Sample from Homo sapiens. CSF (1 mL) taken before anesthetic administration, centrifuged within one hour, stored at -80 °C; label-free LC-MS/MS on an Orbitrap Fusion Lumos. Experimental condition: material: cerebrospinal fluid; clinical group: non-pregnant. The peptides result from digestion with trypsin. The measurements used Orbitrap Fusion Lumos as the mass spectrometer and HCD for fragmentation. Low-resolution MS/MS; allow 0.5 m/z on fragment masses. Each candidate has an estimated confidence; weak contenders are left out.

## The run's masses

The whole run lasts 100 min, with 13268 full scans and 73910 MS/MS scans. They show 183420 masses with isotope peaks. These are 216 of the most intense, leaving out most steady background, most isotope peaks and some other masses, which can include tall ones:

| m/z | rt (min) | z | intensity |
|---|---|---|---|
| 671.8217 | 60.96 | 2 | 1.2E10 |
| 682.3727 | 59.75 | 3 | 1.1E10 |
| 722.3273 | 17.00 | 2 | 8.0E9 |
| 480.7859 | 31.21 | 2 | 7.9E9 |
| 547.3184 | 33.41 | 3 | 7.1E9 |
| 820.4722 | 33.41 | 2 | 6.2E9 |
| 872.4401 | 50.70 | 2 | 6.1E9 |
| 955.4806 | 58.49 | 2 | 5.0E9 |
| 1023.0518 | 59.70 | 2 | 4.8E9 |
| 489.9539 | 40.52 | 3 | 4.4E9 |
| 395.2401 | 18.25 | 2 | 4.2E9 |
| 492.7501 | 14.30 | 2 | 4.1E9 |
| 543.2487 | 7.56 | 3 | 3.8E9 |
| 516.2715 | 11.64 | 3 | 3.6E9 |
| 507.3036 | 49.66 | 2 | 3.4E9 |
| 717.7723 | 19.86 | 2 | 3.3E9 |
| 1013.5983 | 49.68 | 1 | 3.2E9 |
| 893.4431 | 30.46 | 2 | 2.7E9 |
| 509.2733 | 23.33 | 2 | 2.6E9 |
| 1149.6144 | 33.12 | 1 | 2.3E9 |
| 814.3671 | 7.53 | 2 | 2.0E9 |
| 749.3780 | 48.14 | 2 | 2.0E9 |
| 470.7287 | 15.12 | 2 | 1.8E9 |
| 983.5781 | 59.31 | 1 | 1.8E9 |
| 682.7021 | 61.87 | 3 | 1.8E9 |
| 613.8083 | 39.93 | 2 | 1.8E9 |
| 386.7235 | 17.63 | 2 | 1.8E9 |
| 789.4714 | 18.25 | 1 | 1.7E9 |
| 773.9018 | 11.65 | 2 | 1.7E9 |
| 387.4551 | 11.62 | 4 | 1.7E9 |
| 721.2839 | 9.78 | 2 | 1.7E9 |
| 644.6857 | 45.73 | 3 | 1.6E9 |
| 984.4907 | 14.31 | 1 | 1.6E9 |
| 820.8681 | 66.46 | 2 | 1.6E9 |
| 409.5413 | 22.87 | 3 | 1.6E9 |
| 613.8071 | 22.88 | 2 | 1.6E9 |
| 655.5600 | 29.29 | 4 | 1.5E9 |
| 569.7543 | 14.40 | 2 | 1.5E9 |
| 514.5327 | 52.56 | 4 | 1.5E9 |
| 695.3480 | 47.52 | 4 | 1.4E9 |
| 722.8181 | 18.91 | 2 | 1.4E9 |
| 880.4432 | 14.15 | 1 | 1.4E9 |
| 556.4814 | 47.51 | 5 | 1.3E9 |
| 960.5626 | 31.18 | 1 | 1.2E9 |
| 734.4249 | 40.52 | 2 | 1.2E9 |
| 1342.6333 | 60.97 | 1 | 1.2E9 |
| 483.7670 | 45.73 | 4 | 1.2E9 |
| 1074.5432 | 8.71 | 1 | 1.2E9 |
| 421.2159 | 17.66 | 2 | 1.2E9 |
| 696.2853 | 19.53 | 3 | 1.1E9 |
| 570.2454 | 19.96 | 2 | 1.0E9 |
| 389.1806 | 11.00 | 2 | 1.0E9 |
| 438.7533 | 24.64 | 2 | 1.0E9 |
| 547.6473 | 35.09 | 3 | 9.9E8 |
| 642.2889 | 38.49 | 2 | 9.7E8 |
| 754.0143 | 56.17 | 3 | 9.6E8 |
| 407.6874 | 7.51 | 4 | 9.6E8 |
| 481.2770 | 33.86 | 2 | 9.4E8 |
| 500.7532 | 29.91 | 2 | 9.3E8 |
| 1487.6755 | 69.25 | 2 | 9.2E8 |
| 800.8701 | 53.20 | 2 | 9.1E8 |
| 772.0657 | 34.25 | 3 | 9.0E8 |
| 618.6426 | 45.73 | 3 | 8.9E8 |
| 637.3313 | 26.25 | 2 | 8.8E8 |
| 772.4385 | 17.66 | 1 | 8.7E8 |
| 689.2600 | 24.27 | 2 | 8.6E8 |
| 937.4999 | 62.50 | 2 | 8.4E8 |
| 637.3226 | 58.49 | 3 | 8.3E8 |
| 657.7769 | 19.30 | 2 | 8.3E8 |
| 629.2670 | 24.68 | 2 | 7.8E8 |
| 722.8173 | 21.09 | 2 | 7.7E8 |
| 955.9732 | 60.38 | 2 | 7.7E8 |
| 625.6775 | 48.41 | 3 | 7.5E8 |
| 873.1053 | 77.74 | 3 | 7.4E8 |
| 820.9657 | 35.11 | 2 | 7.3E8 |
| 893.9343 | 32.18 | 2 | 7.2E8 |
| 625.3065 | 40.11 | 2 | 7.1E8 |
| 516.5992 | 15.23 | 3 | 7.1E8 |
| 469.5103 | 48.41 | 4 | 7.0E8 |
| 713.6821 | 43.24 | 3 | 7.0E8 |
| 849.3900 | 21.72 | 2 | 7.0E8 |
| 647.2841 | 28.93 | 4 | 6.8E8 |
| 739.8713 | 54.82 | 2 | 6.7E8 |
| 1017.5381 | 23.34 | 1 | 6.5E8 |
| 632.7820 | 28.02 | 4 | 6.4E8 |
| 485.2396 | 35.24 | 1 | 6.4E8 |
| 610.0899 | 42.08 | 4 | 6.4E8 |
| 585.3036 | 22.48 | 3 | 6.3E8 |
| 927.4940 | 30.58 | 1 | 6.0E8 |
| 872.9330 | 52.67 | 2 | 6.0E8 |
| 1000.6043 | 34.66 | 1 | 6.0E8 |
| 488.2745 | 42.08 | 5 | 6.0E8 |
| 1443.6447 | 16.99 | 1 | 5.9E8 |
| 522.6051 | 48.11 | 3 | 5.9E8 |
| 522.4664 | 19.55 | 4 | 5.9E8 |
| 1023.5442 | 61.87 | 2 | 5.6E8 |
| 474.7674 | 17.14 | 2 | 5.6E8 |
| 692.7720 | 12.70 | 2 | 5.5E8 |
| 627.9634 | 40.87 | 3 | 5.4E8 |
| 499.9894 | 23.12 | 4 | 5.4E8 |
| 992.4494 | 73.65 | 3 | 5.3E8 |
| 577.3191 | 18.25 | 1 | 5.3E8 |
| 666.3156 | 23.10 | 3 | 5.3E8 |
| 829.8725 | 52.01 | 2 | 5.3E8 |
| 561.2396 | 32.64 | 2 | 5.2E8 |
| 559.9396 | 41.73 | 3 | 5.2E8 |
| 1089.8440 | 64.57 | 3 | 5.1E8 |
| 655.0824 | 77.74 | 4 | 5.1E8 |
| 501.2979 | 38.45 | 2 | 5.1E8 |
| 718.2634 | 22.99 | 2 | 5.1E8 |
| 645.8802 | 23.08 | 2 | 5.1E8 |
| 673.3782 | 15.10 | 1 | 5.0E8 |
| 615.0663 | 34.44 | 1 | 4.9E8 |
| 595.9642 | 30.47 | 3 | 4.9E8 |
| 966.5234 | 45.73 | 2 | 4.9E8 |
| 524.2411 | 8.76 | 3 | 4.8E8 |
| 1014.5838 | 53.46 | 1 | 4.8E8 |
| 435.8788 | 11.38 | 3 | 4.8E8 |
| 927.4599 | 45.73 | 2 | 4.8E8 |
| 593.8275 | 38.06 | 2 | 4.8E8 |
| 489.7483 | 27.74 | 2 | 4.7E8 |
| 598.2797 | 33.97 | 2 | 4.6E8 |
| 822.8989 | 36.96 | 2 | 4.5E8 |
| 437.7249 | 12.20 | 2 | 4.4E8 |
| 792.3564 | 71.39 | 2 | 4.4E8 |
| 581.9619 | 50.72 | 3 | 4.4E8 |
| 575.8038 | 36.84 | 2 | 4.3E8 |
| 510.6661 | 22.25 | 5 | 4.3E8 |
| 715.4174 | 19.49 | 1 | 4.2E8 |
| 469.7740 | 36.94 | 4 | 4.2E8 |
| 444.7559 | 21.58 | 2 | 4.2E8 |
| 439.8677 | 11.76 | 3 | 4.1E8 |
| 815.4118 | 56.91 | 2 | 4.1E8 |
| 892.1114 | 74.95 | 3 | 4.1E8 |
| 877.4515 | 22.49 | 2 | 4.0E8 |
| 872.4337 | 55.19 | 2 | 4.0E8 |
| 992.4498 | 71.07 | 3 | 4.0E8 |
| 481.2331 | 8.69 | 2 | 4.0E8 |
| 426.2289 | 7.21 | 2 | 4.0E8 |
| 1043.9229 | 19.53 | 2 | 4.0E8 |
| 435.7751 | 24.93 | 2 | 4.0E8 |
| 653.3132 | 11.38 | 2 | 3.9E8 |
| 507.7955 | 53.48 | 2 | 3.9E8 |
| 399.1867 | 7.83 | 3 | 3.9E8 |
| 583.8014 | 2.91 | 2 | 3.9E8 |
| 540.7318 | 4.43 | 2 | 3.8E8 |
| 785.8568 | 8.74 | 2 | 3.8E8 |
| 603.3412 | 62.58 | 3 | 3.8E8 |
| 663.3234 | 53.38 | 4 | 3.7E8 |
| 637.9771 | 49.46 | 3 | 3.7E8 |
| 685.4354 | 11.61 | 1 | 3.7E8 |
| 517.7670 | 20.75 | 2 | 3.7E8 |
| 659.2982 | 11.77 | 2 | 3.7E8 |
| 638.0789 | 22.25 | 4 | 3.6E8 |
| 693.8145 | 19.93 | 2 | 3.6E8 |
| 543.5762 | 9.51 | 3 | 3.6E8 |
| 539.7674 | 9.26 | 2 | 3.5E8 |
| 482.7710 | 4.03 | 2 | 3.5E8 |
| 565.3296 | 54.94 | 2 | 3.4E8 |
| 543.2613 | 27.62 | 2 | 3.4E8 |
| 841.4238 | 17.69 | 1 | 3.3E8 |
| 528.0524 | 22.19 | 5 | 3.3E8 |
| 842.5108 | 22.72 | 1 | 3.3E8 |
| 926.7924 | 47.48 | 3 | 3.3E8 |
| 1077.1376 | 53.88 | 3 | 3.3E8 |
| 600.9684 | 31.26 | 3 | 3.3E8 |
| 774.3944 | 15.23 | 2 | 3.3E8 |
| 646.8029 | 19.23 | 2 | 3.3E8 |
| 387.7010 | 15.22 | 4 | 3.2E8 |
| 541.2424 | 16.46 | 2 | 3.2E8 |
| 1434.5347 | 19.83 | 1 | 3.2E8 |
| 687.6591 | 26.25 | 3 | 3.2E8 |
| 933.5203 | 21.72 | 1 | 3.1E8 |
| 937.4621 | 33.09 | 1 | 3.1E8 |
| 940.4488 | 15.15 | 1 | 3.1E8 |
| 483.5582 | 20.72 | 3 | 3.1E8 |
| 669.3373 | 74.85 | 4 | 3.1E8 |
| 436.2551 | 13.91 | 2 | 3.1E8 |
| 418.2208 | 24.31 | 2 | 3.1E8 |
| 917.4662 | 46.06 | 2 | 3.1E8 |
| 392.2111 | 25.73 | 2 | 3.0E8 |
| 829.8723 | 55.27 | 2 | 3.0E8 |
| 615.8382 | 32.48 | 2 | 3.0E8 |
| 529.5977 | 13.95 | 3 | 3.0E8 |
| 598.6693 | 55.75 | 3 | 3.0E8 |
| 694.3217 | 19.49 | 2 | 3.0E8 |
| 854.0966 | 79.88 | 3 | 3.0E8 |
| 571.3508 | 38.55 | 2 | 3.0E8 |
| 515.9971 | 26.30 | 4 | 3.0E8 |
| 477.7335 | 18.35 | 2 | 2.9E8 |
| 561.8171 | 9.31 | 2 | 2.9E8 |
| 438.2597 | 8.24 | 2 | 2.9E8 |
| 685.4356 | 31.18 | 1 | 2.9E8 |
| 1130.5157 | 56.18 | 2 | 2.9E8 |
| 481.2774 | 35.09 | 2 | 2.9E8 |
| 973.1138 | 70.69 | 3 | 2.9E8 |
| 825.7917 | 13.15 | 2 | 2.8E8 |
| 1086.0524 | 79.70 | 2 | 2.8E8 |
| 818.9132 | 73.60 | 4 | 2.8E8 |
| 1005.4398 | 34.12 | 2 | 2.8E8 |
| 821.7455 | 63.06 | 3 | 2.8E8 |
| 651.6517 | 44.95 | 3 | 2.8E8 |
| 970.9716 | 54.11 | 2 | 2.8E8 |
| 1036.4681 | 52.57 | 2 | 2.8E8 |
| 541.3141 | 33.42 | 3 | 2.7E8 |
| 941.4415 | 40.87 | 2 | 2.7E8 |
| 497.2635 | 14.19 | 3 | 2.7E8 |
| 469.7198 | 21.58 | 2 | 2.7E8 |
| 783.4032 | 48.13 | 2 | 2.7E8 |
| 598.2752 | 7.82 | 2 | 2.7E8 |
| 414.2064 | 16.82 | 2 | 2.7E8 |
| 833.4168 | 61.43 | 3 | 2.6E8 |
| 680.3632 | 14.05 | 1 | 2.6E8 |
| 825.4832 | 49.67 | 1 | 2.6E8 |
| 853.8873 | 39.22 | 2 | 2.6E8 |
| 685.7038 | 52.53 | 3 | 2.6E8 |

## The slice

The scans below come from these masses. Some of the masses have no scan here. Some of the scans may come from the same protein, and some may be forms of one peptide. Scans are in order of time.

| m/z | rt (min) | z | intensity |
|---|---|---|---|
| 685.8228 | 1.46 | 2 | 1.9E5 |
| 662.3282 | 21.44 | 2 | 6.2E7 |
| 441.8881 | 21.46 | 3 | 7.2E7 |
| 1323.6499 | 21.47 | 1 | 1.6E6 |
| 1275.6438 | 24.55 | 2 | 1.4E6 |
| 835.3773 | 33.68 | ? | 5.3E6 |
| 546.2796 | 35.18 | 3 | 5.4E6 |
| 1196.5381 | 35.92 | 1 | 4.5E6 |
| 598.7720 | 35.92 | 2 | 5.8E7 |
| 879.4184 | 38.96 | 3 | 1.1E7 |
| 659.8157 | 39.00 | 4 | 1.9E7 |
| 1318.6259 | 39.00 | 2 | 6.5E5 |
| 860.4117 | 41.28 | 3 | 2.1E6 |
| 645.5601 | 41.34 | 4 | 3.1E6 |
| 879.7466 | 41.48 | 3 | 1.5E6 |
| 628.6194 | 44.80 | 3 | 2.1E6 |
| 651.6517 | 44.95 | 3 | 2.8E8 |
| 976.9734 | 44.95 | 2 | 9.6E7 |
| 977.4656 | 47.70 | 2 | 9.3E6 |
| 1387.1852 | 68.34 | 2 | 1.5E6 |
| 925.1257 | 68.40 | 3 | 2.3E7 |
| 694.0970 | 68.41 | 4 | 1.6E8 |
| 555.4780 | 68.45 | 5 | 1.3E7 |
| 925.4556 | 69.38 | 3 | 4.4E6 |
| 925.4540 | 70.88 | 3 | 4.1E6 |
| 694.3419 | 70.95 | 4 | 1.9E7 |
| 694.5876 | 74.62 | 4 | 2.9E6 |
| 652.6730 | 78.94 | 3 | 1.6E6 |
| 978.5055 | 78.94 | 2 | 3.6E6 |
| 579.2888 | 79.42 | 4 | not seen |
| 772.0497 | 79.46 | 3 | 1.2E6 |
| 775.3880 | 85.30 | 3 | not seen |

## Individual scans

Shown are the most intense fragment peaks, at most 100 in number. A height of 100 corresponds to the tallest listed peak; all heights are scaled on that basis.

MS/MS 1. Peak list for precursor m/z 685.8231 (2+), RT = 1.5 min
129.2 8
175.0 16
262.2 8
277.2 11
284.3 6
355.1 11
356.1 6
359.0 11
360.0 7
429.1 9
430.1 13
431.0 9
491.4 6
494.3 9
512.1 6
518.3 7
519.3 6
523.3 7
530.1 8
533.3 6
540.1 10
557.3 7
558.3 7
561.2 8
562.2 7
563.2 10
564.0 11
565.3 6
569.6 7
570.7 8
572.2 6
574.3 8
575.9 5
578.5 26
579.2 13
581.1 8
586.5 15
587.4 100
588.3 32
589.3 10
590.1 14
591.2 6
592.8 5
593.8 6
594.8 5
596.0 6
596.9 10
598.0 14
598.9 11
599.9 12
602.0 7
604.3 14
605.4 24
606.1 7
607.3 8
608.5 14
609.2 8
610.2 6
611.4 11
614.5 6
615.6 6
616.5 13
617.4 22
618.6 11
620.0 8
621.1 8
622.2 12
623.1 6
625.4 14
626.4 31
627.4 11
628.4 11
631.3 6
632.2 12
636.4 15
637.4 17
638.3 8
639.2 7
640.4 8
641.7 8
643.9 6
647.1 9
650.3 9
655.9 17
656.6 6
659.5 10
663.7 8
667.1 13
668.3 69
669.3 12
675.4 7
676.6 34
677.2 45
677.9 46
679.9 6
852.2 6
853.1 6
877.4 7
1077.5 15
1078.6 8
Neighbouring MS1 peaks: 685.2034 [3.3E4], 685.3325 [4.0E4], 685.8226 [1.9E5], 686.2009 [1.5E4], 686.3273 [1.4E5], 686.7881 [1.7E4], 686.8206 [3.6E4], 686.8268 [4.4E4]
Peptide call: HRAETQ[Deamidated]EQQSR
P(correct): 35%
Not ruled out: HRAETQEQ[Deamidated]QSR (confidence 30%); HRAETQEQQ[Deamidated]SR (confidence 25%)
The fragments leave the site open.
From: G-protein coupled receptor 37-like 1 (GPR37L1, O60883)
Matched peaks, taking the likeliest candidate: precursor-H2O²⁺ = 677.2, y10²⁺ = 617.4, y1 = 175.0, y9 = 1077.5, b2-NH3 = 277.2, b4 = 494.3, y2 = 262.2, y9 isotope = 1078.6, y4 = 518.3, y7 = 877.4

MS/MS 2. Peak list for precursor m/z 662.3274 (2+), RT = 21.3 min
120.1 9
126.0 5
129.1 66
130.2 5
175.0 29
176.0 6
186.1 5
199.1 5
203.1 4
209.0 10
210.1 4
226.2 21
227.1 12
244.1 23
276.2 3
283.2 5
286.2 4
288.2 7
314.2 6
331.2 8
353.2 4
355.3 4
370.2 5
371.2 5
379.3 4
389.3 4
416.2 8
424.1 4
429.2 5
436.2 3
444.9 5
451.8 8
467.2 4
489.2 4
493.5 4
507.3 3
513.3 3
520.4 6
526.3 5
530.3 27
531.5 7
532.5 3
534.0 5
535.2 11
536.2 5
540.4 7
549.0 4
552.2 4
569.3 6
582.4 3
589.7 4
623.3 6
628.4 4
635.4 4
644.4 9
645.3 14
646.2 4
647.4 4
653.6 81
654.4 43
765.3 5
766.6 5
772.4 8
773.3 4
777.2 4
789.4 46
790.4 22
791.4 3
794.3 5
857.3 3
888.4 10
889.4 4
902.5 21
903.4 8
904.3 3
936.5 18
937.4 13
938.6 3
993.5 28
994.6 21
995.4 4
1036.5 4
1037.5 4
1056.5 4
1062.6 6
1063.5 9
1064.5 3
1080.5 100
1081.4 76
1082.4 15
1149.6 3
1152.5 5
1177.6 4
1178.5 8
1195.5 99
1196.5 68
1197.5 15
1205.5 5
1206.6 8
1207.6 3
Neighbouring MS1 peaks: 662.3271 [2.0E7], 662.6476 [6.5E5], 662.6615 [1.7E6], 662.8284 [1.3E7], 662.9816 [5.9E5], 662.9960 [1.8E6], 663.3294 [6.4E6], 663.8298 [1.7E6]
Peptide call: KDSGFQMNQLR
P(correct): 99%
From: Serotransferrin (TF, P02787)
Matched peaks: y9 = 1080.5, y10 = 1195.5, precursor-H2O²⁺ = 653.6, y9 isotope = 1081.4, y10 isotope = 1196.5, y6 = 789.4, y1 = 175.0, y8 = 993.5, y4 = 530.3, b2 = 244.1, y6 isotope = 790.4, y8 isotope = 994.6, b2-H2O = 226.2, y7 = 936.5, b6-H2O = 645.3, y7 isotope = 937.4, b5 = 535.2, immonium F = 120.1, y9-NH3 = 1063.5, y6-NH3 = 772.4, b3 or y5²⁺ = 331.2, y3 = 416.2, y10-NH3 = 1178.5, y2 = 288.2, y4 isotope = 531.5, y9-H2O = 1062.6, b3-NH3 = 314.2, b7 = 794.3, b4-H2O = 370.2, b5 isotope = 536.2, y10-H2O = 1177.6, b7-NH3 = 777.2, b9 = 1036.5, y6-NH3 isotope = 773.3, y9-NH3 isotope = 1064.5, b10 = 1149.6, y4-NH3 = 513.3

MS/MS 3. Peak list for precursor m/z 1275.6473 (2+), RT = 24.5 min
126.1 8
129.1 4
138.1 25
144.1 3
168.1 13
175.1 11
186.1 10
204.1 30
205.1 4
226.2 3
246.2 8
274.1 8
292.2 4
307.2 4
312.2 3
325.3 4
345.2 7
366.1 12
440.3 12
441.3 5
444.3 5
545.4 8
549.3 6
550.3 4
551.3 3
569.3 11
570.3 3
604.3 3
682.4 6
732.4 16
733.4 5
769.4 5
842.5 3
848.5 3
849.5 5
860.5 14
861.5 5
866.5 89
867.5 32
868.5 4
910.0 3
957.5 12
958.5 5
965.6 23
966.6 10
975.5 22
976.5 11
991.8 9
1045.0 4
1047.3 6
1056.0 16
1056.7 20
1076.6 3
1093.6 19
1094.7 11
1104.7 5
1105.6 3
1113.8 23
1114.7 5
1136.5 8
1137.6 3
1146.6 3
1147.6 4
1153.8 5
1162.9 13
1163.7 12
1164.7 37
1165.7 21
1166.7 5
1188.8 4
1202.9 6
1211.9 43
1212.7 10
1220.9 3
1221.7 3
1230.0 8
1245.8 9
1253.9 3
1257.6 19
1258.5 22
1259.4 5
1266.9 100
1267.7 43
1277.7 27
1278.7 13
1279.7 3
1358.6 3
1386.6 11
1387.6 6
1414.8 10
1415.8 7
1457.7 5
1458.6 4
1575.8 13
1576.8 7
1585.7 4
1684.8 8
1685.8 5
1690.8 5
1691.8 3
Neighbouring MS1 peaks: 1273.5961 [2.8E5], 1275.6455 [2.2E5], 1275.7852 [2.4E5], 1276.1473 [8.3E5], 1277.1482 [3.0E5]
Peptide call: no confident match

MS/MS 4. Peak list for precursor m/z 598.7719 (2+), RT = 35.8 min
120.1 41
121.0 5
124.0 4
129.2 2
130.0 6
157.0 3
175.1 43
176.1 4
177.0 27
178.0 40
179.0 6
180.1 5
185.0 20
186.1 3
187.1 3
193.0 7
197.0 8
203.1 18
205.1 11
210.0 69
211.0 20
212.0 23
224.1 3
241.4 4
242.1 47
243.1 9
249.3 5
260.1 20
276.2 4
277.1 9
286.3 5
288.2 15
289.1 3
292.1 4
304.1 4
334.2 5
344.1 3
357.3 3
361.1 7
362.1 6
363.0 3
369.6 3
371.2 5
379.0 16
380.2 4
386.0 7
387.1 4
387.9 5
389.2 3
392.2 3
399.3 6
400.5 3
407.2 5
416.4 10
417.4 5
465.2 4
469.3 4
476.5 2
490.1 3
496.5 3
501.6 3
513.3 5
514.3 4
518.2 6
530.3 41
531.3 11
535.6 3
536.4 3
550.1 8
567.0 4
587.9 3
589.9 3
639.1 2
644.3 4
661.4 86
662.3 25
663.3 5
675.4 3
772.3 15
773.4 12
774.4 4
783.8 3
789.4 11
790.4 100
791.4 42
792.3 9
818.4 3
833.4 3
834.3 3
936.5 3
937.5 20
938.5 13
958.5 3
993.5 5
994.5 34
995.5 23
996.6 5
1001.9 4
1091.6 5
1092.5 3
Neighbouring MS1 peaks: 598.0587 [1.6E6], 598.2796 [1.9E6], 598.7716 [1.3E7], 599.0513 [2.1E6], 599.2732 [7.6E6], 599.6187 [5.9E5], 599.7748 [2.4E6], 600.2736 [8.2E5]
Compared with scan 2, this peptide measures about 127.11 Da lighter. The peaks in common include that scan's y2, y3 and y4.
Peptide call: DSGFQ[Deamidated]MNQLR
P(correct): 85%
Not ruled out: none of these (confidence 15%)
From: Serotransferrin (TF, P02787)
Matched peaks: y6 = 790.4, y5 = 661.4, b3-H2O = 242.1, y1 or a2 = 175.1, y6 isotope = 791.4, y4 = 530.3, immonium F = 120.1, y8 = 994.5, y5 isotope = 662.3, y8 isotope = 995.5, y7 = 937.5, b2-H2O = 185.0, b3 = 260.1, b2 = 203.1, y2 = 288.2, y6-H2O = 772.3, y7 isotope = 938.5, y4 isotope = 531.3, y3 = 416.4, b5-H2O = 518.2, y3-NH3 = 399.3, b4 = 407.2, y4-NH3 = 513.3, y5-NH3 = 644.3, b4-H2O = 389.2

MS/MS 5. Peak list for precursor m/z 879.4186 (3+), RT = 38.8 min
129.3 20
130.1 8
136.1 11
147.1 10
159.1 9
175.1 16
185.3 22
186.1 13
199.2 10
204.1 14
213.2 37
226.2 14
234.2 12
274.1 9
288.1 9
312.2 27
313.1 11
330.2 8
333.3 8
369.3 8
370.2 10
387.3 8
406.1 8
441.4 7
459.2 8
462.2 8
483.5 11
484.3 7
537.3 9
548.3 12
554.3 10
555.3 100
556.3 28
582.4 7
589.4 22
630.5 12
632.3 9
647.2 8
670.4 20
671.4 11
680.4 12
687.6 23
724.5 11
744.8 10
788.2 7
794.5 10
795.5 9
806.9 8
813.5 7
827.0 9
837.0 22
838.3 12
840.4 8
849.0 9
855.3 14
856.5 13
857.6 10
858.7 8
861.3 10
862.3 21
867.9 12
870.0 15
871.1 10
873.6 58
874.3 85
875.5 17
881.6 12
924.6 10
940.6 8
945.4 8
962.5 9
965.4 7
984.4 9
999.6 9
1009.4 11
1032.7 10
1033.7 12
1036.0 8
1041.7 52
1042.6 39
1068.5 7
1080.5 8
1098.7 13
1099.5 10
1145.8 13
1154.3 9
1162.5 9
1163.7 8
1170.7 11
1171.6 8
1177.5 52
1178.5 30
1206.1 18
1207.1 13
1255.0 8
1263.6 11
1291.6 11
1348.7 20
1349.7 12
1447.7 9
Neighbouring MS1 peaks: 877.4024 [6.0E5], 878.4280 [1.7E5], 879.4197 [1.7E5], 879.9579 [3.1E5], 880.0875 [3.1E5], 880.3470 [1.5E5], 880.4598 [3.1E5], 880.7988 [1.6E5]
Peptide call: KPSQLSSFSWDNC[Carbamidomethyl]DEGKDPAVIR
P(correct): 99%
From: Ganglioside GM2 activator (GM2A, P17900)
Matched peaks: y5 = 555.3, precursor-H2O³⁺ = 873.6, b18²⁺ = 1041.7, y5 isotope = 556.3, y12²⁺ = 687.6, y6 = 670.4, y21²⁺ = 1206.1, y1 = 175.1, b2 = 226.2, y19²⁺ = 1098.7, y11²⁺ = 630.5, y15²⁺ = 881.6, b12-H2O²⁺ = 680.4, y6 isotope = 671.4, b11 = 1263.6, y3-NH3 = 370.2, b5 = 554.3, immonium W = 159.1, b9 = 962.5, y9 or b17²⁺ = 984.4, y2 = 288.1, y20²⁺ = 1162.5, b5-NH3 or y5-H2O = 537.3, b11²⁺ = 632.3, b14²⁺ = 827.0, y3 = 387.3, y22²⁺ = 1255.0, y3-H2O = 369.3

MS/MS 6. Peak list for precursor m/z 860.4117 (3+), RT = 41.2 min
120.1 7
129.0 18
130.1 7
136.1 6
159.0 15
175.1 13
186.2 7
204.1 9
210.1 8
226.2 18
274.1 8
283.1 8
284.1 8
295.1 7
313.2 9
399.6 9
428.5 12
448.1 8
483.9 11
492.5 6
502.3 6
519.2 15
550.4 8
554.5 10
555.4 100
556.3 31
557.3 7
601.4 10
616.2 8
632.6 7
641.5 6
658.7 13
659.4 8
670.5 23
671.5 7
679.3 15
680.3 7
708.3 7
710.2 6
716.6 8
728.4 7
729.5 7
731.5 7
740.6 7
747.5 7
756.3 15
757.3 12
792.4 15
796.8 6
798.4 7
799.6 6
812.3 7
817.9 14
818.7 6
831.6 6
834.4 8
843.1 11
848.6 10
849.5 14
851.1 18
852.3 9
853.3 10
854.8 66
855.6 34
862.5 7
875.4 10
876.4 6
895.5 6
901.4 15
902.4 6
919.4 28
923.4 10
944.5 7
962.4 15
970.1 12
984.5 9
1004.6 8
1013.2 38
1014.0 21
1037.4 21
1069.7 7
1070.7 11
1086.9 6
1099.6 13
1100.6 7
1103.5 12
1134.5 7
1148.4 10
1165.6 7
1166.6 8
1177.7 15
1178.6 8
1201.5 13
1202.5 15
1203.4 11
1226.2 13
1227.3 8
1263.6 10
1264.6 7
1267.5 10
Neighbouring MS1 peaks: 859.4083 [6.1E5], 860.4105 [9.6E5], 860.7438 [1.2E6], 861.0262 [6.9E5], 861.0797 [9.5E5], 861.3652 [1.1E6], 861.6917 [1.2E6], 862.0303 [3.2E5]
Compared with scan 5, the neutral mass is about 57.02 Da lighter. Recurring here: that scan's b2, b5, b9, b11, b11²⁺, y1, y5 and y6. Shifted by that mass, divided by the ion's charge: that scan's b18²⁺ to 1013.2, y21²⁺ to 1177.7, y22²⁺ to 1226.2.
Peptide call: KPSQLSSFSWDNCDEGKDPAVIR
P(correct): 99%
From: Ganglioside GM2 activator (GM2A, P17900)
Matched peaks: y5 = 555.4, precursor-H2O³⁺ = 854.8, b18²⁺ = 1013.2, y8 = 855.6, y5 isotope = 556.3, y6 = 670.5, b2 = 226.2, immonium W = 159.0, b9 = 962.4, y21²⁺ = 1177.7, y22³⁺ = 817.9, y1 = 175.1, y22²⁺ = 1226.2, y10 = 1099.6, y17²⁺ = 970.1, y8²⁺ = 428.5, b5 = 554.5, b8 = 875.4, b11 = 1263.6, y9 = 984.5, b3 = 313.2, y13²⁺ = 716.6, y10²⁺ = 550.4, b11²⁺ = 632.6, immonium F = 120.1, b3-H2O = 295.1, b11 isotope = 1264.6, b7 = 728.4, b9-H2O = 944.5, y10 isotope = 1100.6, y6 isotope = 671.5, b8 isotope = 876.4, b6 = 641.5

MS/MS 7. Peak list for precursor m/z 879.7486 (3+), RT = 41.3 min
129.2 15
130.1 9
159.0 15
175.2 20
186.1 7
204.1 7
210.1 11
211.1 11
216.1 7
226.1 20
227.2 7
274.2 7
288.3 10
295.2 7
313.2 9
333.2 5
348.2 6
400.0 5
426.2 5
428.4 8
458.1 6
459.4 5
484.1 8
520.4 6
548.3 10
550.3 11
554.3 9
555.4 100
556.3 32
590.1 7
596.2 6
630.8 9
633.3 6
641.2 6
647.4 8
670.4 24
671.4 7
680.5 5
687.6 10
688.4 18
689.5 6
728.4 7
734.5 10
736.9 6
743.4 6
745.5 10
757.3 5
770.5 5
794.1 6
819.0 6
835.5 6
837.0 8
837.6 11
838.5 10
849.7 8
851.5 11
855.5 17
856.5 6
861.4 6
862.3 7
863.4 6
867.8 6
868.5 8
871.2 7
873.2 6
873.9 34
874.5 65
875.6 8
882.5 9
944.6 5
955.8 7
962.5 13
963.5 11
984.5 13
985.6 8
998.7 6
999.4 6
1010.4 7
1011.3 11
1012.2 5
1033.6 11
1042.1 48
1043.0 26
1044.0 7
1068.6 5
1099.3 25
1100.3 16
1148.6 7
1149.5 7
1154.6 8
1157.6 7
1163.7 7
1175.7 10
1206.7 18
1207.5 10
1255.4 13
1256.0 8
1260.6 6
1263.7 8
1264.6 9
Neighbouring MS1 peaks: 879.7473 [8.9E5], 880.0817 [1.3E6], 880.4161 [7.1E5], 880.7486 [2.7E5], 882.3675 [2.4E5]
Compared with scan 5, the neutral mass is about 0.99 Da heavier. Shared peaks include that scan's b11, b18²⁺, y1, y2, y5, y6, y11²⁺ and y22²⁺.
Peptide call: KPSQLSSFSWDN[Deamidated]C[Carbamidomethyl]DEGKDPAVIR
P(correct): 55%
Not ruled out: KPSQLSSFSWDNC[Carbamidomethyl]DEGKDPAVIR selected as M+1 (confidence 5%); none of these (confidence 40%)
Either deamidation, or the instrument picked a heavier isotope.
From: Ganglioside GM2 activator (GM2A, P17900), if the peptide is right
Matched peaks, taking the likeliest candidate: y5 = 555.4, b18²⁺ = 1042.1, precursor-H2O³⁺ = 873.9, y5 isotope = 556.3, y19²⁺ = 1099.3, y6 = 670.4, b2 = 226.1, y1 = 175.2, y21²⁺ = 1206.7, y8 = 855.5, immonium W = 159.0, y9 or b17²⁺ = 984.5, y22²⁺ = 1255.4, b9 = 962.5, y10²⁺ = 550.3, b21²⁺ = 1175.7, y13²⁺ = 745.5, y2 = 288.3, y11²⁺ = 630.8, b5 = 554.3, b3 = 313.2, y8²⁺ = 428.4, b11 = 1263.7, y6 isotope = 671.4, b3-H2O = 295.2, b10 = 1148.6, b7 = 728.4, y8 isotope = 856.5

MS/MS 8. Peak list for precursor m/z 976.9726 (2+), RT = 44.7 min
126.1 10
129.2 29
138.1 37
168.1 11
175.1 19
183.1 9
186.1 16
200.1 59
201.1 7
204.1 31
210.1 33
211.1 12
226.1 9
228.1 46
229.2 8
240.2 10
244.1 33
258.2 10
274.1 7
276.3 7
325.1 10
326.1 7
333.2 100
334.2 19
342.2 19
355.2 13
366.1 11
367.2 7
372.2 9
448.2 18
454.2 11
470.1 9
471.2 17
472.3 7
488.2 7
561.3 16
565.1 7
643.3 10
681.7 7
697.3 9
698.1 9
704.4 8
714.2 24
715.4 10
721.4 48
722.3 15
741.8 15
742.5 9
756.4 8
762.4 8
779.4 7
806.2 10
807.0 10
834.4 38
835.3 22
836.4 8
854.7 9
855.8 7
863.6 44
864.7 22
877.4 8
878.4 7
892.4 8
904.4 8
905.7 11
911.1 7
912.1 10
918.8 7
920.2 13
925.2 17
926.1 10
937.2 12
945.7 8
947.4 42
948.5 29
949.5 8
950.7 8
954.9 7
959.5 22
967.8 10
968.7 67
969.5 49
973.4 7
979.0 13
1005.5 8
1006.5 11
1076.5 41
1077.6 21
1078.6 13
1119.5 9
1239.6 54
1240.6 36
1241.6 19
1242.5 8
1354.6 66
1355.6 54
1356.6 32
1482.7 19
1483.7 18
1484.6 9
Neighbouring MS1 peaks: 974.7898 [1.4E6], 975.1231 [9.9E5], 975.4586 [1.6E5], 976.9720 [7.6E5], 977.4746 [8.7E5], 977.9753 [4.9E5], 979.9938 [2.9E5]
Peptide call: NLNEKDYELLC[Carbamidomethyl]LDGTR
P(correct): 99%
From: Serotransferrin (TF, P02787)
Matched peaks: y3 = 333.2, y11 = 1354.6, a2 = 200.1, y10 = 1239.6, y11 isotope = 1355.6, y6 = 721.4, b2 = 228.1, y14²⁺ = 863.6, y8 = 947.4, y9 = 1076.5, y7 = 834.4, y10 isotope = 1240.6, b2-H2O = 210.1, y8 isotope = 948.5, b6 = 714.2, y7 isotope = 835.3, y9 isotope = 1077.6, b3 = 342.2, y12 = 1482.7, y1 = 175.1, y4 = 448.2, y12 isotope = 1483.7, b4 = 471.2, y5 = 561.3, y12²⁺ = 741.8, y6 isotope = 722.3, y15²⁺ = 920.2, b4-NH3 = 454.2, b8 = 1006.5, precursor-H2O²⁺ = 967.8, y2-H2O = 258.2, b3-NH3 = 325.1, b6-NH3 = 697.3, b9 = 1119.5, b7 = 877.4, b4 isotope = 472.3, y15-H2O²⁺ = 911.1, y2 = 276.3

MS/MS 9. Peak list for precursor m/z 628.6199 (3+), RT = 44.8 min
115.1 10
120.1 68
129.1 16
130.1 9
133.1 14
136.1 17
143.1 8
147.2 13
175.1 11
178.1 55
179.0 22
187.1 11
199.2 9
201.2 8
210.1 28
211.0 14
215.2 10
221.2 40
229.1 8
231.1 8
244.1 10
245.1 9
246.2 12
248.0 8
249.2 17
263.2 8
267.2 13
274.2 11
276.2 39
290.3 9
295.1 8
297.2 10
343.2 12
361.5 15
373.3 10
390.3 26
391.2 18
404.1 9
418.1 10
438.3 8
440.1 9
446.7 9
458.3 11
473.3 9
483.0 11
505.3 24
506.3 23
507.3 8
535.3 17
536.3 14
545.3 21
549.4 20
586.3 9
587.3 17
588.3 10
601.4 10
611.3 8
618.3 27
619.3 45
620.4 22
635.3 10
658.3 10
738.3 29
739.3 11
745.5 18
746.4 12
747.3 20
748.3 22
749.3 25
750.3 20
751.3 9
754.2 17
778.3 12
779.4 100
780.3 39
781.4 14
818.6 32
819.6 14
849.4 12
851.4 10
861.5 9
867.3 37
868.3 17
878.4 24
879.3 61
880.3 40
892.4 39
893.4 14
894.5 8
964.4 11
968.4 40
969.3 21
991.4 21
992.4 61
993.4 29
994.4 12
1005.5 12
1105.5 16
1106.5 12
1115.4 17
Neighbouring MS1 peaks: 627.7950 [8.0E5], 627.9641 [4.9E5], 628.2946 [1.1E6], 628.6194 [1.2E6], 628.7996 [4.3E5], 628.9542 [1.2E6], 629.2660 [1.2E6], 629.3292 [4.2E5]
Peptide call: ADRDQ[Deamidated]YELLC[Carbamidomethyl]LDN[Deamidated]TR
P(correct): 95%
From: Serotransferrin (TF, P02787)
Matched peaks: y6 = 779.4, b8 = 992.4, b7 = 879.3, y5 = 619.3, b7 isotope = 880.3, y2 = 276.2, y7 = 892.4, y6 isotope = 780.3, b8 isotope = 993.4, y4 = 506.3, y5 isotope = 620.4, b12²⁺ = 747.3, y3 = 391.2, immonium Y = 136.1, b5 = 587.3, b9 = 1105.5, y7 isotope = 893.4, b9 isotope = 1106.5, y13²⁺ = 849.4, b3 = 343.2, y8 = 1005.5, y1 = 175.1, b4 = 458.3, b2 = 187.1, b7²⁺ or b4-H2O = 440.1, y7²⁺ = 446.7, y4 isotope = 507.3

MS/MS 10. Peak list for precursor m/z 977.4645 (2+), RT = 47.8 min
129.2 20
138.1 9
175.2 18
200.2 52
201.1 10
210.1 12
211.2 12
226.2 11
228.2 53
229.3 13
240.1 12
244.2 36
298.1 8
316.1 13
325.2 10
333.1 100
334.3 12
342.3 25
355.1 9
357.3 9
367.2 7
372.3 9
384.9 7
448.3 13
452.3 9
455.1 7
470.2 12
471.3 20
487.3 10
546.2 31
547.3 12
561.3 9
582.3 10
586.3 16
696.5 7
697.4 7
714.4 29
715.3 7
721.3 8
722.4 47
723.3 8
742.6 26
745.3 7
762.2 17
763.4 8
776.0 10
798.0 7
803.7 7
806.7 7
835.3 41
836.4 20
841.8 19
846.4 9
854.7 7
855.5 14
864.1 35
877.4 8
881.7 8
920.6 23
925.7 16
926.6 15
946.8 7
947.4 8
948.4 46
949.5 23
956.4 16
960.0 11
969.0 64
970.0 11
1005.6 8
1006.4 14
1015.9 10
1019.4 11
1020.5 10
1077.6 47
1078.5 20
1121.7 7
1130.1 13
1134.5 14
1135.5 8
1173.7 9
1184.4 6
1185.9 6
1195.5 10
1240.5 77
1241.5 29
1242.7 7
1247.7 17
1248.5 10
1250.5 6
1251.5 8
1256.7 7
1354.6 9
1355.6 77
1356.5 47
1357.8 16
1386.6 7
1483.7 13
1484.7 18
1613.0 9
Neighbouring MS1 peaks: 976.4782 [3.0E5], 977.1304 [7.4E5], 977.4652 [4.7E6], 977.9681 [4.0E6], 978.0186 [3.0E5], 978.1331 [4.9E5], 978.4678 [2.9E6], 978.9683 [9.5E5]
Peptide call: unassigned

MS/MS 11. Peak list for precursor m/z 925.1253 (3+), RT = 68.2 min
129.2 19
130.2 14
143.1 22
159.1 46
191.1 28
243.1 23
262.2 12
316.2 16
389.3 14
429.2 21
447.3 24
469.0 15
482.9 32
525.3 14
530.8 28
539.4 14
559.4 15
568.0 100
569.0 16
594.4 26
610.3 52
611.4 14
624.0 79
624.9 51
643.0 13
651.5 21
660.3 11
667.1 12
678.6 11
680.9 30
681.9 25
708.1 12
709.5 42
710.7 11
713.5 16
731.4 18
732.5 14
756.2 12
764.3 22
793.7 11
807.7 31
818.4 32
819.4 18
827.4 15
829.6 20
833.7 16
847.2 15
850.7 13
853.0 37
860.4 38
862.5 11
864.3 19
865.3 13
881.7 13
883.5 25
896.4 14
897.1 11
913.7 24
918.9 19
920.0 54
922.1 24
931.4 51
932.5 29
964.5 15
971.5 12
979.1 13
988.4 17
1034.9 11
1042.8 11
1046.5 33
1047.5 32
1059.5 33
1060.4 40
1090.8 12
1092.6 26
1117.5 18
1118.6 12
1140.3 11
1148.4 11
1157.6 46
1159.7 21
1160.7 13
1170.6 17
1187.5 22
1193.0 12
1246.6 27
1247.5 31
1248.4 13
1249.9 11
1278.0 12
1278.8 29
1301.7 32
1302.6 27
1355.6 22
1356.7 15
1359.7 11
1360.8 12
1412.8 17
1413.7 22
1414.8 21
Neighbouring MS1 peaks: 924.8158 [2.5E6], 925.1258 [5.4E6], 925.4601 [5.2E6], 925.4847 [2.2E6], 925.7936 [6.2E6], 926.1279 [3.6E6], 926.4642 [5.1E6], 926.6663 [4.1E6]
Peptide call: SMGGKEDLIWELLNQAQEHFGKDK
P(correct): 99%
From: Serotransferrin (TF, P02787)
Matched peaks: b11²⁺ = 624.0, b9 = 931.4, y19²⁺ = 1157.6, immonium W = 159.1, y7 = 860.4, y9 = 1059.5, b8 = 818.4, y11 = 1301.7, b9 isotope = 932.5, a2 = 191.1, y11 isotope = 1302.6, b11 = 1246.6, y18²⁺ = 1092.6, y5 or y10²⁺ = 594.4, y4 = 447.3, y15²⁺ = 922.1, y10 = 1187.5, y4-H2O = 429.2, y11²⁺ = 651.5, b8 isotope = 819.4, y6 = 731.4, b10 = 1117.5, y8 = 988.4, b10²⁺ = 559.4, y12²⁺ = 708.1, b19²⁺ = 1090.8, y2 = 262.2, b10 isotope = 1118.6, b12 = 1359.7, y21²⁺ = 1249.9

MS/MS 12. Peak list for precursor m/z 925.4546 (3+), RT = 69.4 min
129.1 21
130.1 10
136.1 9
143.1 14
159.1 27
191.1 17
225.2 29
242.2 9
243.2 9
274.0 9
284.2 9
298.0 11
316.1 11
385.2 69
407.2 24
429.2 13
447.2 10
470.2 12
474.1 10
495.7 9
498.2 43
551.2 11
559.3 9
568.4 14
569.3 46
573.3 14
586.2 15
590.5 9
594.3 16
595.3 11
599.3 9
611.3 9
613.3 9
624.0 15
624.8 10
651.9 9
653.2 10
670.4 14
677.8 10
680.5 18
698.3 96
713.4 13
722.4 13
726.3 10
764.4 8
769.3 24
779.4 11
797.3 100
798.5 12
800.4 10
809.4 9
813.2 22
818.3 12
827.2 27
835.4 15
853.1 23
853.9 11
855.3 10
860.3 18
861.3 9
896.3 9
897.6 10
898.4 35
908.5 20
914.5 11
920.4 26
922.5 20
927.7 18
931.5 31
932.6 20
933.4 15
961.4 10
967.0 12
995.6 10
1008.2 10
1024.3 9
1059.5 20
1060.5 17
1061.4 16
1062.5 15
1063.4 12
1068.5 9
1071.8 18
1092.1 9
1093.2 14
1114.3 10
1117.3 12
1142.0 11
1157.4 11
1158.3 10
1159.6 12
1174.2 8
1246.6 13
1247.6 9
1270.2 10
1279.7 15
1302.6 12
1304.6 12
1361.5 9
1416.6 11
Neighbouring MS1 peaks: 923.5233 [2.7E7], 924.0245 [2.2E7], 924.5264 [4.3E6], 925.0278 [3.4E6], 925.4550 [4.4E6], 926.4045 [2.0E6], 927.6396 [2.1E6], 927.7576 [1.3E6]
Peptide call: SMGGKEDLIWELLNQAQ[Deamidated]EHFGKDK
P(correct): 45%
Not ruled out: SMGGKEDLIWELLNQ[Deamidated]AQEHFGKDK (confidence 35%); SMGGKEDLIWELLN[Deamidated]QAQEHFGKDK (confidence 15%)
The fragments leave the site open.
From: Serotransferrin (TF, P02787)
Matched peaks, taking the likeliest candidate: b9 = 931.5, immonium W = 159.1, y1-H2O = 129.1, y15²⁺ = 922.5, b9 isotope = 932.6, b12²⁺ = 680.5, y7 = 860.3, a2 = 191.1, y5 = 594.3, b11²⁺ = 624.0, y18²⁺ = 1093.2, b11 = 1246.6, y4-H2O = 429.2, y6-H2O = 713.4, b8 = 818.3, y11 = 1302.6, y4 = 447.2, b8-H2O = 800.4, b11 isotope = 1247.6, b10²⁺ = 559.3, y7 isotope = 861.3

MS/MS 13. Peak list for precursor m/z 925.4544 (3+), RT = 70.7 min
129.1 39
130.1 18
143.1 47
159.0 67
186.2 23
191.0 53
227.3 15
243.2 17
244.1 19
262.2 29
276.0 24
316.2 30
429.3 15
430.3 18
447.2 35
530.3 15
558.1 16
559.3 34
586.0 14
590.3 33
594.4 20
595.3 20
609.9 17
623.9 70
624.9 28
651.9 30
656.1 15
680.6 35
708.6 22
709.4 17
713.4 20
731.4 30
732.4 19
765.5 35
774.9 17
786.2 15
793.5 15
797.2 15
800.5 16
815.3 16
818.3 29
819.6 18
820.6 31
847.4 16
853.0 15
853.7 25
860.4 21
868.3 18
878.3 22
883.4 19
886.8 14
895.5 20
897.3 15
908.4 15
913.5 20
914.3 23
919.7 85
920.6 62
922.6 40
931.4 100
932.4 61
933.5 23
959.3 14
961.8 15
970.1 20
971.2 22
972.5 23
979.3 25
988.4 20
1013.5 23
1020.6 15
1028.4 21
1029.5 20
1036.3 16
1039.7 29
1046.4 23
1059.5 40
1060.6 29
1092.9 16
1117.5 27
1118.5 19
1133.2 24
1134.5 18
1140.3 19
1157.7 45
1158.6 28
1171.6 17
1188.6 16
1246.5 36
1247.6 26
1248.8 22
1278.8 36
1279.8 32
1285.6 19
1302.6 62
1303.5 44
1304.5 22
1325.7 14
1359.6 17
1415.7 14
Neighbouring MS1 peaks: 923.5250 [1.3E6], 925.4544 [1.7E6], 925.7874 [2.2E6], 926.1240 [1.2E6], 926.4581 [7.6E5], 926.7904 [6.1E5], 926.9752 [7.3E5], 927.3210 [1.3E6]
Against scan 11, this peptide measures about 0.99 Da heavier. The peaks in common include that scan's y6, y7, y8, y9, y11²⁺, y12²⁺, y15²⁺ and y19²⁺.
Peptide call: SMGGKEDLIWELLNQ[Deamidated]AQEHFGKDK
P(correct): 90%
Not ruled out: SMGGKEDLIWELLNQAQ[Deamidated]EHFGKDK (confidence 5%)
The fragments leave the site open.
From: Serotransferrin (TF, P02787)
Matched peaks, taking the likeliest candidate: b9 = 931.4, precursor-H2O³⁺ = 919.7, b11²⁺ = 623.9, immonium W = 159.0, y11 = 1302.6, b9 isotope = 932.4, a2 = 191.0, y19²⁺ = 1157.7, y11 isotope = 1303.5, y9 = 1059.5, y15²⁺ = 922.6, y1-H2O = 129.1, b11 = 1246.5, y22²⁺ = 1278.8, y4 = 447.2, b12²⁺ = 680.6, b10²⁺ = 559.3, b6 = 590.3, y6 = 731.4, y11²⁺ = 651.9, y9 isotope = 1060.6, b8 = 818.3, y2 = 262.2, b10 = 1117.5, b11 isotope = 1247.6, y16²⁺ = 979.3, b3 = 276.0, b18-H2O²⁺ = 1013.5, y12²⁺ = 708.6, y7 = 860.4, y8 = 988.4, b9-H2O or y15-H2O²⁺ = 913.5, y5 = 594.4, y11-NH3 = 1285.6, y6 isotope = 732.4, y2-H2O = 244.1, b10 isotope = 1118.5, y4-NH3 = 430.3, b12 = 1359.6, y10 = 1188.6, y4-H2O = 429.3, y9²⁺ = 530.3, y12 = 1415.7

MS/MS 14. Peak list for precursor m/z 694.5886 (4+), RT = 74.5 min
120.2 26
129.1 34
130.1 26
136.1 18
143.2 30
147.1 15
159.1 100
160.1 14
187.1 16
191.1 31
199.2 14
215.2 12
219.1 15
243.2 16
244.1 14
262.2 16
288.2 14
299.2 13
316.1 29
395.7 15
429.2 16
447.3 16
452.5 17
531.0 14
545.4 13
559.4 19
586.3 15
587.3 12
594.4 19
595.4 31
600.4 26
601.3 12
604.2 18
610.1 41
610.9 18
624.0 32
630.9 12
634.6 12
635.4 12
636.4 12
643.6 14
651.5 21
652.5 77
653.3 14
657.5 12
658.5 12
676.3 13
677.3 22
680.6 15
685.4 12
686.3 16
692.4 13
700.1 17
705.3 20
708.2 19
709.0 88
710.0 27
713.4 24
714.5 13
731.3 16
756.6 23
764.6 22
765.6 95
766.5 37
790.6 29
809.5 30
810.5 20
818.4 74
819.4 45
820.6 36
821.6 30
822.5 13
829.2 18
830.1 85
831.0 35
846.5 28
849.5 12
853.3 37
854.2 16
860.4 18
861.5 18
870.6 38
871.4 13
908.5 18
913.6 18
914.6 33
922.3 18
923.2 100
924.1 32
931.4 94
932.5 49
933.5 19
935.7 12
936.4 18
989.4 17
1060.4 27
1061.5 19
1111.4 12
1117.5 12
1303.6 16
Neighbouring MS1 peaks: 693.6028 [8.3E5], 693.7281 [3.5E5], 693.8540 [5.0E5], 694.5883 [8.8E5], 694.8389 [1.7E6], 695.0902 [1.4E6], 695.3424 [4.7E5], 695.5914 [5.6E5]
Relative to scan 13, this peptide measures about 0.98 Da heavier. The peaks in common include scan 13's b11²⁺, b12²⁺, y2, y4, y5, y6, y7 and y12²⁺.
Peptide call: SMGGKEDLIWELLNQ[Deamidated]AQ[Deamidated]EHFGKDK
P(correct): 80%
Not ruled out: SMGGKEDLIWELLN[Deamidated]QAQ[Deamidated]EHFGKDK (confidence 15%)
The fragments leave the site open.
From: Serotransferrin (TF, P02787)
Matched peaks, taking the likeliest candidate: immonium W = 159.1, y15²⁺ = 923.2, y13²⁺ = 765.6, b9 = 931.4, y12²⁺ = 709.0, y14²⁺ = 830.1, y11²⁺ = 652.5, b8 = 818.4, b9 isotope = 932.5, b8 isotope = 819.4, y22³⁺ = 853.3, y1-H2O = 129.1, b11²⁺ = 624.0, y10²⁺ = 595.4, a2 = 191.1, y9 = 1060.4, immonium F = 120.2, y6-H2O = 713.4, b7 = 705.3, b10²⁺ = 559.4, y9 isotope = 1061.5, y5 = 594.4, y7 = 860.4, y8 = 989.4, y4 = 447.3, y2 = 262.2, y6 = 731.3, y4-H2O = 429.2, y11 = 1303.6, b12²⁺ = 680.6, b2 = 219.1, y1 = 147.1, y9²⁺ = 531.0, y6-H2O isotope = 714.5, b10 = 1117.5

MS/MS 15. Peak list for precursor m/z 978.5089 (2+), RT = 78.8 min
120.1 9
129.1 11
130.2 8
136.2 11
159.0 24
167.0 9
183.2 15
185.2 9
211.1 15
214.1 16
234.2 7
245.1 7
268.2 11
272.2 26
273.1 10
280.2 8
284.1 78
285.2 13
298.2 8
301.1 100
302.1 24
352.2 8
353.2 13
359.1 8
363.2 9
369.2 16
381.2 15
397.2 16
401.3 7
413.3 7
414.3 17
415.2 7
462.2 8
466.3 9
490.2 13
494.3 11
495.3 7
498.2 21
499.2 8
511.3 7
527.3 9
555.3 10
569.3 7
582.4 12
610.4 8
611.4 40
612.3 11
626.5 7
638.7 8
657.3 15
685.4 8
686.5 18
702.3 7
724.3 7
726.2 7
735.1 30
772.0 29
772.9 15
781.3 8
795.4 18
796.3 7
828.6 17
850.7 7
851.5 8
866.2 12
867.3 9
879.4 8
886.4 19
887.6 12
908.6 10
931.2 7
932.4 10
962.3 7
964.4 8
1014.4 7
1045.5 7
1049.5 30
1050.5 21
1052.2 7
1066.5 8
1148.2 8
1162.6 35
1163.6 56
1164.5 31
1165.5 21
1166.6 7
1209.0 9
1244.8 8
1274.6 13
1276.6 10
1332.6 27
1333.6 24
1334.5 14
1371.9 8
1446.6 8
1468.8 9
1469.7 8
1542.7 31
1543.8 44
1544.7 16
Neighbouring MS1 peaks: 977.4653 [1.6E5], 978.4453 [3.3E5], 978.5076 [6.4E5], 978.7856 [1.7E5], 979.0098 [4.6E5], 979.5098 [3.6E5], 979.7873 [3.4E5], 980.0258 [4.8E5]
Peptide call: WNIPIGLLYC[Carbamidomethyl]DLPEPR
P(correct): 99%
From: Serotransferrin (TF, P02787)
Matched peaks: b2 = 301.1, b2-NH3 = 284.1, y5 = 611.4, y9 = 1162.6, y13 = 1542.7, y8 = 1049.5, y13²⁺ = 772.0, y11 = 1332.6, y2 = 272.2, y11 isotope = 1333.6, y8 isotope = 1050.5, y4 = 498.2, y7 = 886.4, b3 = 414.3, y14²⁺ = 828.6, b3-NH3 = 397.2, y7 isotope = 887.6, y5 isotope = 612.3, b4-NH3 = 494.3, immonium Y = 136.2, y4 isotope = 499.2, b4 = 511.3, y3 = 401.3

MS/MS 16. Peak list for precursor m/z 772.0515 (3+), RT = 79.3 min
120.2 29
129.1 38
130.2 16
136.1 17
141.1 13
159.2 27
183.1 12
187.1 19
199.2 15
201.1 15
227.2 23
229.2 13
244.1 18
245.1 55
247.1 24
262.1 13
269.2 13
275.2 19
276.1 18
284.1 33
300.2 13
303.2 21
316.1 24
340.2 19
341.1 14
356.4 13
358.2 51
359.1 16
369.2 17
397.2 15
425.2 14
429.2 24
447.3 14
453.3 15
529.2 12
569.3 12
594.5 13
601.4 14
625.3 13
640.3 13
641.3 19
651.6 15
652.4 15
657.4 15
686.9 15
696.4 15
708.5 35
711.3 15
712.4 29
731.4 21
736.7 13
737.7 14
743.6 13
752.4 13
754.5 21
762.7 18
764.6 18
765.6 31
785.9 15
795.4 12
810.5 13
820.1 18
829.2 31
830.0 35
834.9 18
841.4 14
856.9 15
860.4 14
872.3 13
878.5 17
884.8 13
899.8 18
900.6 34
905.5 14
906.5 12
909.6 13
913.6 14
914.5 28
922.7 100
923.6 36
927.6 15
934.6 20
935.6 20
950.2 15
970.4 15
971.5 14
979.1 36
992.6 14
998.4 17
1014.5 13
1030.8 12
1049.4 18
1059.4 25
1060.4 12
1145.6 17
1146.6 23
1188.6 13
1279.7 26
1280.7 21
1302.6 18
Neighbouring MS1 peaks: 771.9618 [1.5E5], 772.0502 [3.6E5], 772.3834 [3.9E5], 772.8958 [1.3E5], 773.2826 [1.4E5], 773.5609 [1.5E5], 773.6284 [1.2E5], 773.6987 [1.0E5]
Against scan 13, the neutral mass is about 460.21 Da lighter. Shared peaks include that scan's y6, y7, y9, y10, y11, y12²⁺, y15²⁺ and y16²⁺. Shifted by that mass: scan 13's b8 to 358.2 (b3 here), b10 to 657.4 (b5 here).
Peptide call: EDLIWELLNQ[Deamidated]AQEHFGKDK
P(correct): 60%
Not ruled out: EDLIWELLNQAQ[Deamidated]EHFGKDK (confidence 25%); EDLIWELLN[Deamidated]QAQEHFGKDK (confidence 10%)
The fragments leave the site open.
From: Serotransferrin (TF, P02787)
Matched peaks, taking the likeliest candidate: y15²⁺ = 922.7, b2 = 245.1, b3 = 358.2, y1-H2O = 129.1, y16²⁺ = 979.1, y12²⁺ = 708.5, y14²⁺ = 829.2, immonium F = 120.2, immonium W = 159.2, y9 = 1059.4, y6 = 731.4, b15²⁺ = 934.6, b3-H2O = 340.2, y11 = 1302.6, y2-H2O = 244.1, b3 isotope = 359.1, b5 = 657.4, b4-H2O = 453.3, y7 = 860.4, y4 = 447.3, y2 = 262.1, y10 = 1188.6, y9 isotope = 1060.4

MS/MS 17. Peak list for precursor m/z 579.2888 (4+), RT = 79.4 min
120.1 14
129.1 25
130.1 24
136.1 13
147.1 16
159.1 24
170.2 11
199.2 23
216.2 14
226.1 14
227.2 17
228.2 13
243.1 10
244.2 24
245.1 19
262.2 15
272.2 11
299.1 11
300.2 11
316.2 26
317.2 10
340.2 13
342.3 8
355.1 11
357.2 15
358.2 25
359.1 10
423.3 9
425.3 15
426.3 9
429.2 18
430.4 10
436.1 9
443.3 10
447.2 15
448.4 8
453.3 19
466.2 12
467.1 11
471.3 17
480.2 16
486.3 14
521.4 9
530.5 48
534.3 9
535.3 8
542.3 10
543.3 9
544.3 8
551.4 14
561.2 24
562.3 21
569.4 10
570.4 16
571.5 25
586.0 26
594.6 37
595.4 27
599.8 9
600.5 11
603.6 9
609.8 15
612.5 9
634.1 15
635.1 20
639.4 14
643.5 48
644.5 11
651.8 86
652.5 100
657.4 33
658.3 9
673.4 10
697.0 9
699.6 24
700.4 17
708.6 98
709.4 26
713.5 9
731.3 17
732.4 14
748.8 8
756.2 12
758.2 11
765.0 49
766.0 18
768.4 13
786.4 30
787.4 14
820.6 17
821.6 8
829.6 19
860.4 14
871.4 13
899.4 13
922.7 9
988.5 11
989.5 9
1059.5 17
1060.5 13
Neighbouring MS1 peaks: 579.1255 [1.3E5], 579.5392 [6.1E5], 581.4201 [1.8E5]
Peptide call: EDLIWELLNQAQ[Deamidated]EHFGKDK
P(correct): 35%
Not ruled out: EDLIWELLNQ[Deamidated]AQEHFGKDK (confidence 35%); EDLIWELLN[Deamidated]QAQEHFGKDK (confidence 25%)
The fragments leave the site open.
From: Serotransferrin (TF, P02787)
Matched peaks, taking the likeliest candidate: y12²⁺ = 708.6, y11²⁺ = 651.8, y13²⁺ = 765.0, y9²⁺ = 530.5, y5 or y10²⁺ = 594.6, b5 = 657.4, b6 = 786.4, b3 = 358.2, immonium W = 159.1, b4-H2O = 453.3, y14²⁺ = 829.6, y6 = 731.3, b4 = 471.3, y1 = 147.1, y4 = 447.2, y2 = 262.2, b5-H2O = 639.4, y7 = 860.4, immonium F = 120.1, b6 isotope = 787.4, b3-H2O = 340.2, b7 = 899.4, b6-H2O = 768.4, b5 isotope = 658.3, y15²⁺ = 922.7

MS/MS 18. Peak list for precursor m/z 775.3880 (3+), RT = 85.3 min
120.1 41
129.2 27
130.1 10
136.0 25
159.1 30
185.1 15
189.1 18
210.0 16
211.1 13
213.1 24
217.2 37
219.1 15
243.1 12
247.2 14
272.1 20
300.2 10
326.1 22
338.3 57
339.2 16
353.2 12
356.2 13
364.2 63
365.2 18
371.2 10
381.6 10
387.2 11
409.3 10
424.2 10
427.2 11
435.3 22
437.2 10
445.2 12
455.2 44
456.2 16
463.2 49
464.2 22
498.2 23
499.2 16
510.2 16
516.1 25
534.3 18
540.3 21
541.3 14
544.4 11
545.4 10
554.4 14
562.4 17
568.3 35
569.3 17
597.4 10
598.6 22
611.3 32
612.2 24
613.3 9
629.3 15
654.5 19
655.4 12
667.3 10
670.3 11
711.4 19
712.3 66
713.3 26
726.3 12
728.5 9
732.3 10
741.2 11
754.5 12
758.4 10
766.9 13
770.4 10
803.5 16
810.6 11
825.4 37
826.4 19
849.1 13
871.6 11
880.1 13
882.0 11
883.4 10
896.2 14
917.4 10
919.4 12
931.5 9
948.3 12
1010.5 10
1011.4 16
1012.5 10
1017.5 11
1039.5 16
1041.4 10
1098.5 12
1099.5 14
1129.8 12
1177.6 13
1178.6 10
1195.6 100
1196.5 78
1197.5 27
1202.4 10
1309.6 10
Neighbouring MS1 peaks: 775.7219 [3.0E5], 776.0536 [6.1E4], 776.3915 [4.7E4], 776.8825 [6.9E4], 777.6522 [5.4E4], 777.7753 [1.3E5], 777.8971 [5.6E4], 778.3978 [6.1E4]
Peptide call: SEFVVPDLELPSWLTTGN[Deamidated]YR
P(correct): 95%
From: Ganglioside GM2 activator (GM2A, P17900)
Matched peaks: y10 = 1195.6, y10 isotope = 1196.5, y6 = 712.3, b3 = 364.2, y2 = 338.3, b4 = 463.2, immonium F = 120.1, b2 = 217.2, y7 = 825.4, y5 = 611.3, immonium W = 159.1, y6 isotope = 713.3, immonium Y = 136.0, y10²⁺ = 598.6, y7 isotope = 826.4, a5 = 534.3, a2 = 189.1, b3 isotope = 365.2, y8 = 1011.4, y4 = 510.2, y9 = 1098.5, b4-H2O = 445.2, y15²⁺ = 882.0, y8 isotope = 1012.5, y16²⁺ = 931.5

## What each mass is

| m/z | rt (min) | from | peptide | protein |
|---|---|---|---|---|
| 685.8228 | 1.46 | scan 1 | HRAETQ[Deamidated]EQQSR (site uncertain) | GPR37L1 |
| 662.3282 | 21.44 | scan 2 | KDSGFQMNQLR | TF |
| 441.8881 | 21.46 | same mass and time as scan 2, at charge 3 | KDSGFQMNQLR | TF |
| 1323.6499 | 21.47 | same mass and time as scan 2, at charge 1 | KDSGFQMNQLR | TF |
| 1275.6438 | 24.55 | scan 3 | not assigned | - |
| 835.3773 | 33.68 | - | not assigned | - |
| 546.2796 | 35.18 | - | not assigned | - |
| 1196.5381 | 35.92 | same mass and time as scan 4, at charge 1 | DSGFQ[Deamidated]MNQLR | TF |
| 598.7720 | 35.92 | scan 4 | DSGFQ[Deamidated]MNQLR | TF |
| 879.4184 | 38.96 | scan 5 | KPSQLSSFSWDNC[Carbamidomethyl]DEGKDPAVIR | GM2A |
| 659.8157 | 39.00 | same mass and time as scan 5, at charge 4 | KPSQLSSFSWDNC[Carbamidomethyl]DEGKDPAVIR | GM2A |
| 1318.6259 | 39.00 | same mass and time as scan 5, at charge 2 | KPSQLSSFSWDNC[Carbamidomethyl]DEGKDPAVIR | GM2A |
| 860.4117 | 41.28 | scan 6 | KPSQLSSFSWDNCDEGKDPAVIR | GM2A |
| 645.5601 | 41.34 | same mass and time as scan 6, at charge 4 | KPSQLSSFSWDNCDEGKDPAVIR | GM2A |
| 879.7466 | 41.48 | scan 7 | KPSQLSSFSWDN[Deamidated]C[Carbamidomethyl]DEGKDPAVIR (uncertain) | GM2A, if the peptide is right |
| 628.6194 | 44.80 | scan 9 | ADRDQ[Deamidated]YELLC[Carbamidomethyl]LDN[Deamidated]TR | TF |
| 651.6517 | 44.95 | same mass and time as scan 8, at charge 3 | NLNEKDYELLC[Carbamidomethyl]LDGTR | TF |
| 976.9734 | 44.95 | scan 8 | NLNEKDYELLC[Carbamidomethyl]LDGTR | TF |
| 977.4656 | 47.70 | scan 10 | not assigned | - |
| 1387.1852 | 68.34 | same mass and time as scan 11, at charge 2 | SMGGKEDLIWELLNQAQEHFGKDK | TF |
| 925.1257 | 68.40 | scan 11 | SMGGKEDLIWELLNQAQEHFGKDK | TF |
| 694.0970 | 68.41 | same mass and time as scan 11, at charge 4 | SMGGKEDLIWELLNQAQEHFGKDK | TF |
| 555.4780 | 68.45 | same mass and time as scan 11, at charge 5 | SMGGKEDLIWELLNQAQEHFGKDK | TF |
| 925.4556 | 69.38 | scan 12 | SMGGKEDLIWELLNQAQ[Deamidated]EHFGKDK (site uncertain) | TF |
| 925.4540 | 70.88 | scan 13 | SMGGKEDLIWELLNQ[Deamidated]AQEHFGKDK (site uncertain) | TF |
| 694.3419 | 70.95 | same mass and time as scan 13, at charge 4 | SMGGKEDLIWELLNQ[Deamidated]AQEHFGKDK (site uncertain) | TF |
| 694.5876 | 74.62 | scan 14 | SMGGKEDLIWELLNQ[Deamidated]AQ[Deamidated]EHFGKDK (site uncertain) | TF |
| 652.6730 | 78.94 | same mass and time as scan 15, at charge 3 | WNIPIGLLYC[Carbamidomethyl]DLPEPR | TF |
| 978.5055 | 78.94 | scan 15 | WNIPIGLLYC[Carbamidomethyl]DLPEPR | TF |
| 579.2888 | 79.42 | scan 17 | EDLIWELLNQAQ[Deamidated]EHFGKDK (site uncertain) | TF |
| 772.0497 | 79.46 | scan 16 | EDLIWELLNQ[Deamidated]AQEHFGKDK (site uncertain) | TF |
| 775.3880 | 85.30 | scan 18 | SEFVVPDLELPSWLTTGN[Deamidated]YR | GM2A |

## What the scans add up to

- Scans 2, 4, 8, 9, 11, 12, 13, 14, 15, 16 and 17: 7 peptides of Serotransferrin (TF, P02787). These scans cover residues 122-132, 147-162, 237-251, 274-297 and 572-587 of its 698 residues.
- Scans 5, 6 and 18: 2 peptides of Ganglioside GM2 activator (GM2A, P17900). These scans cover residues 27-49 and 150-169 of its 193 residues. Scan 7 may belong here too.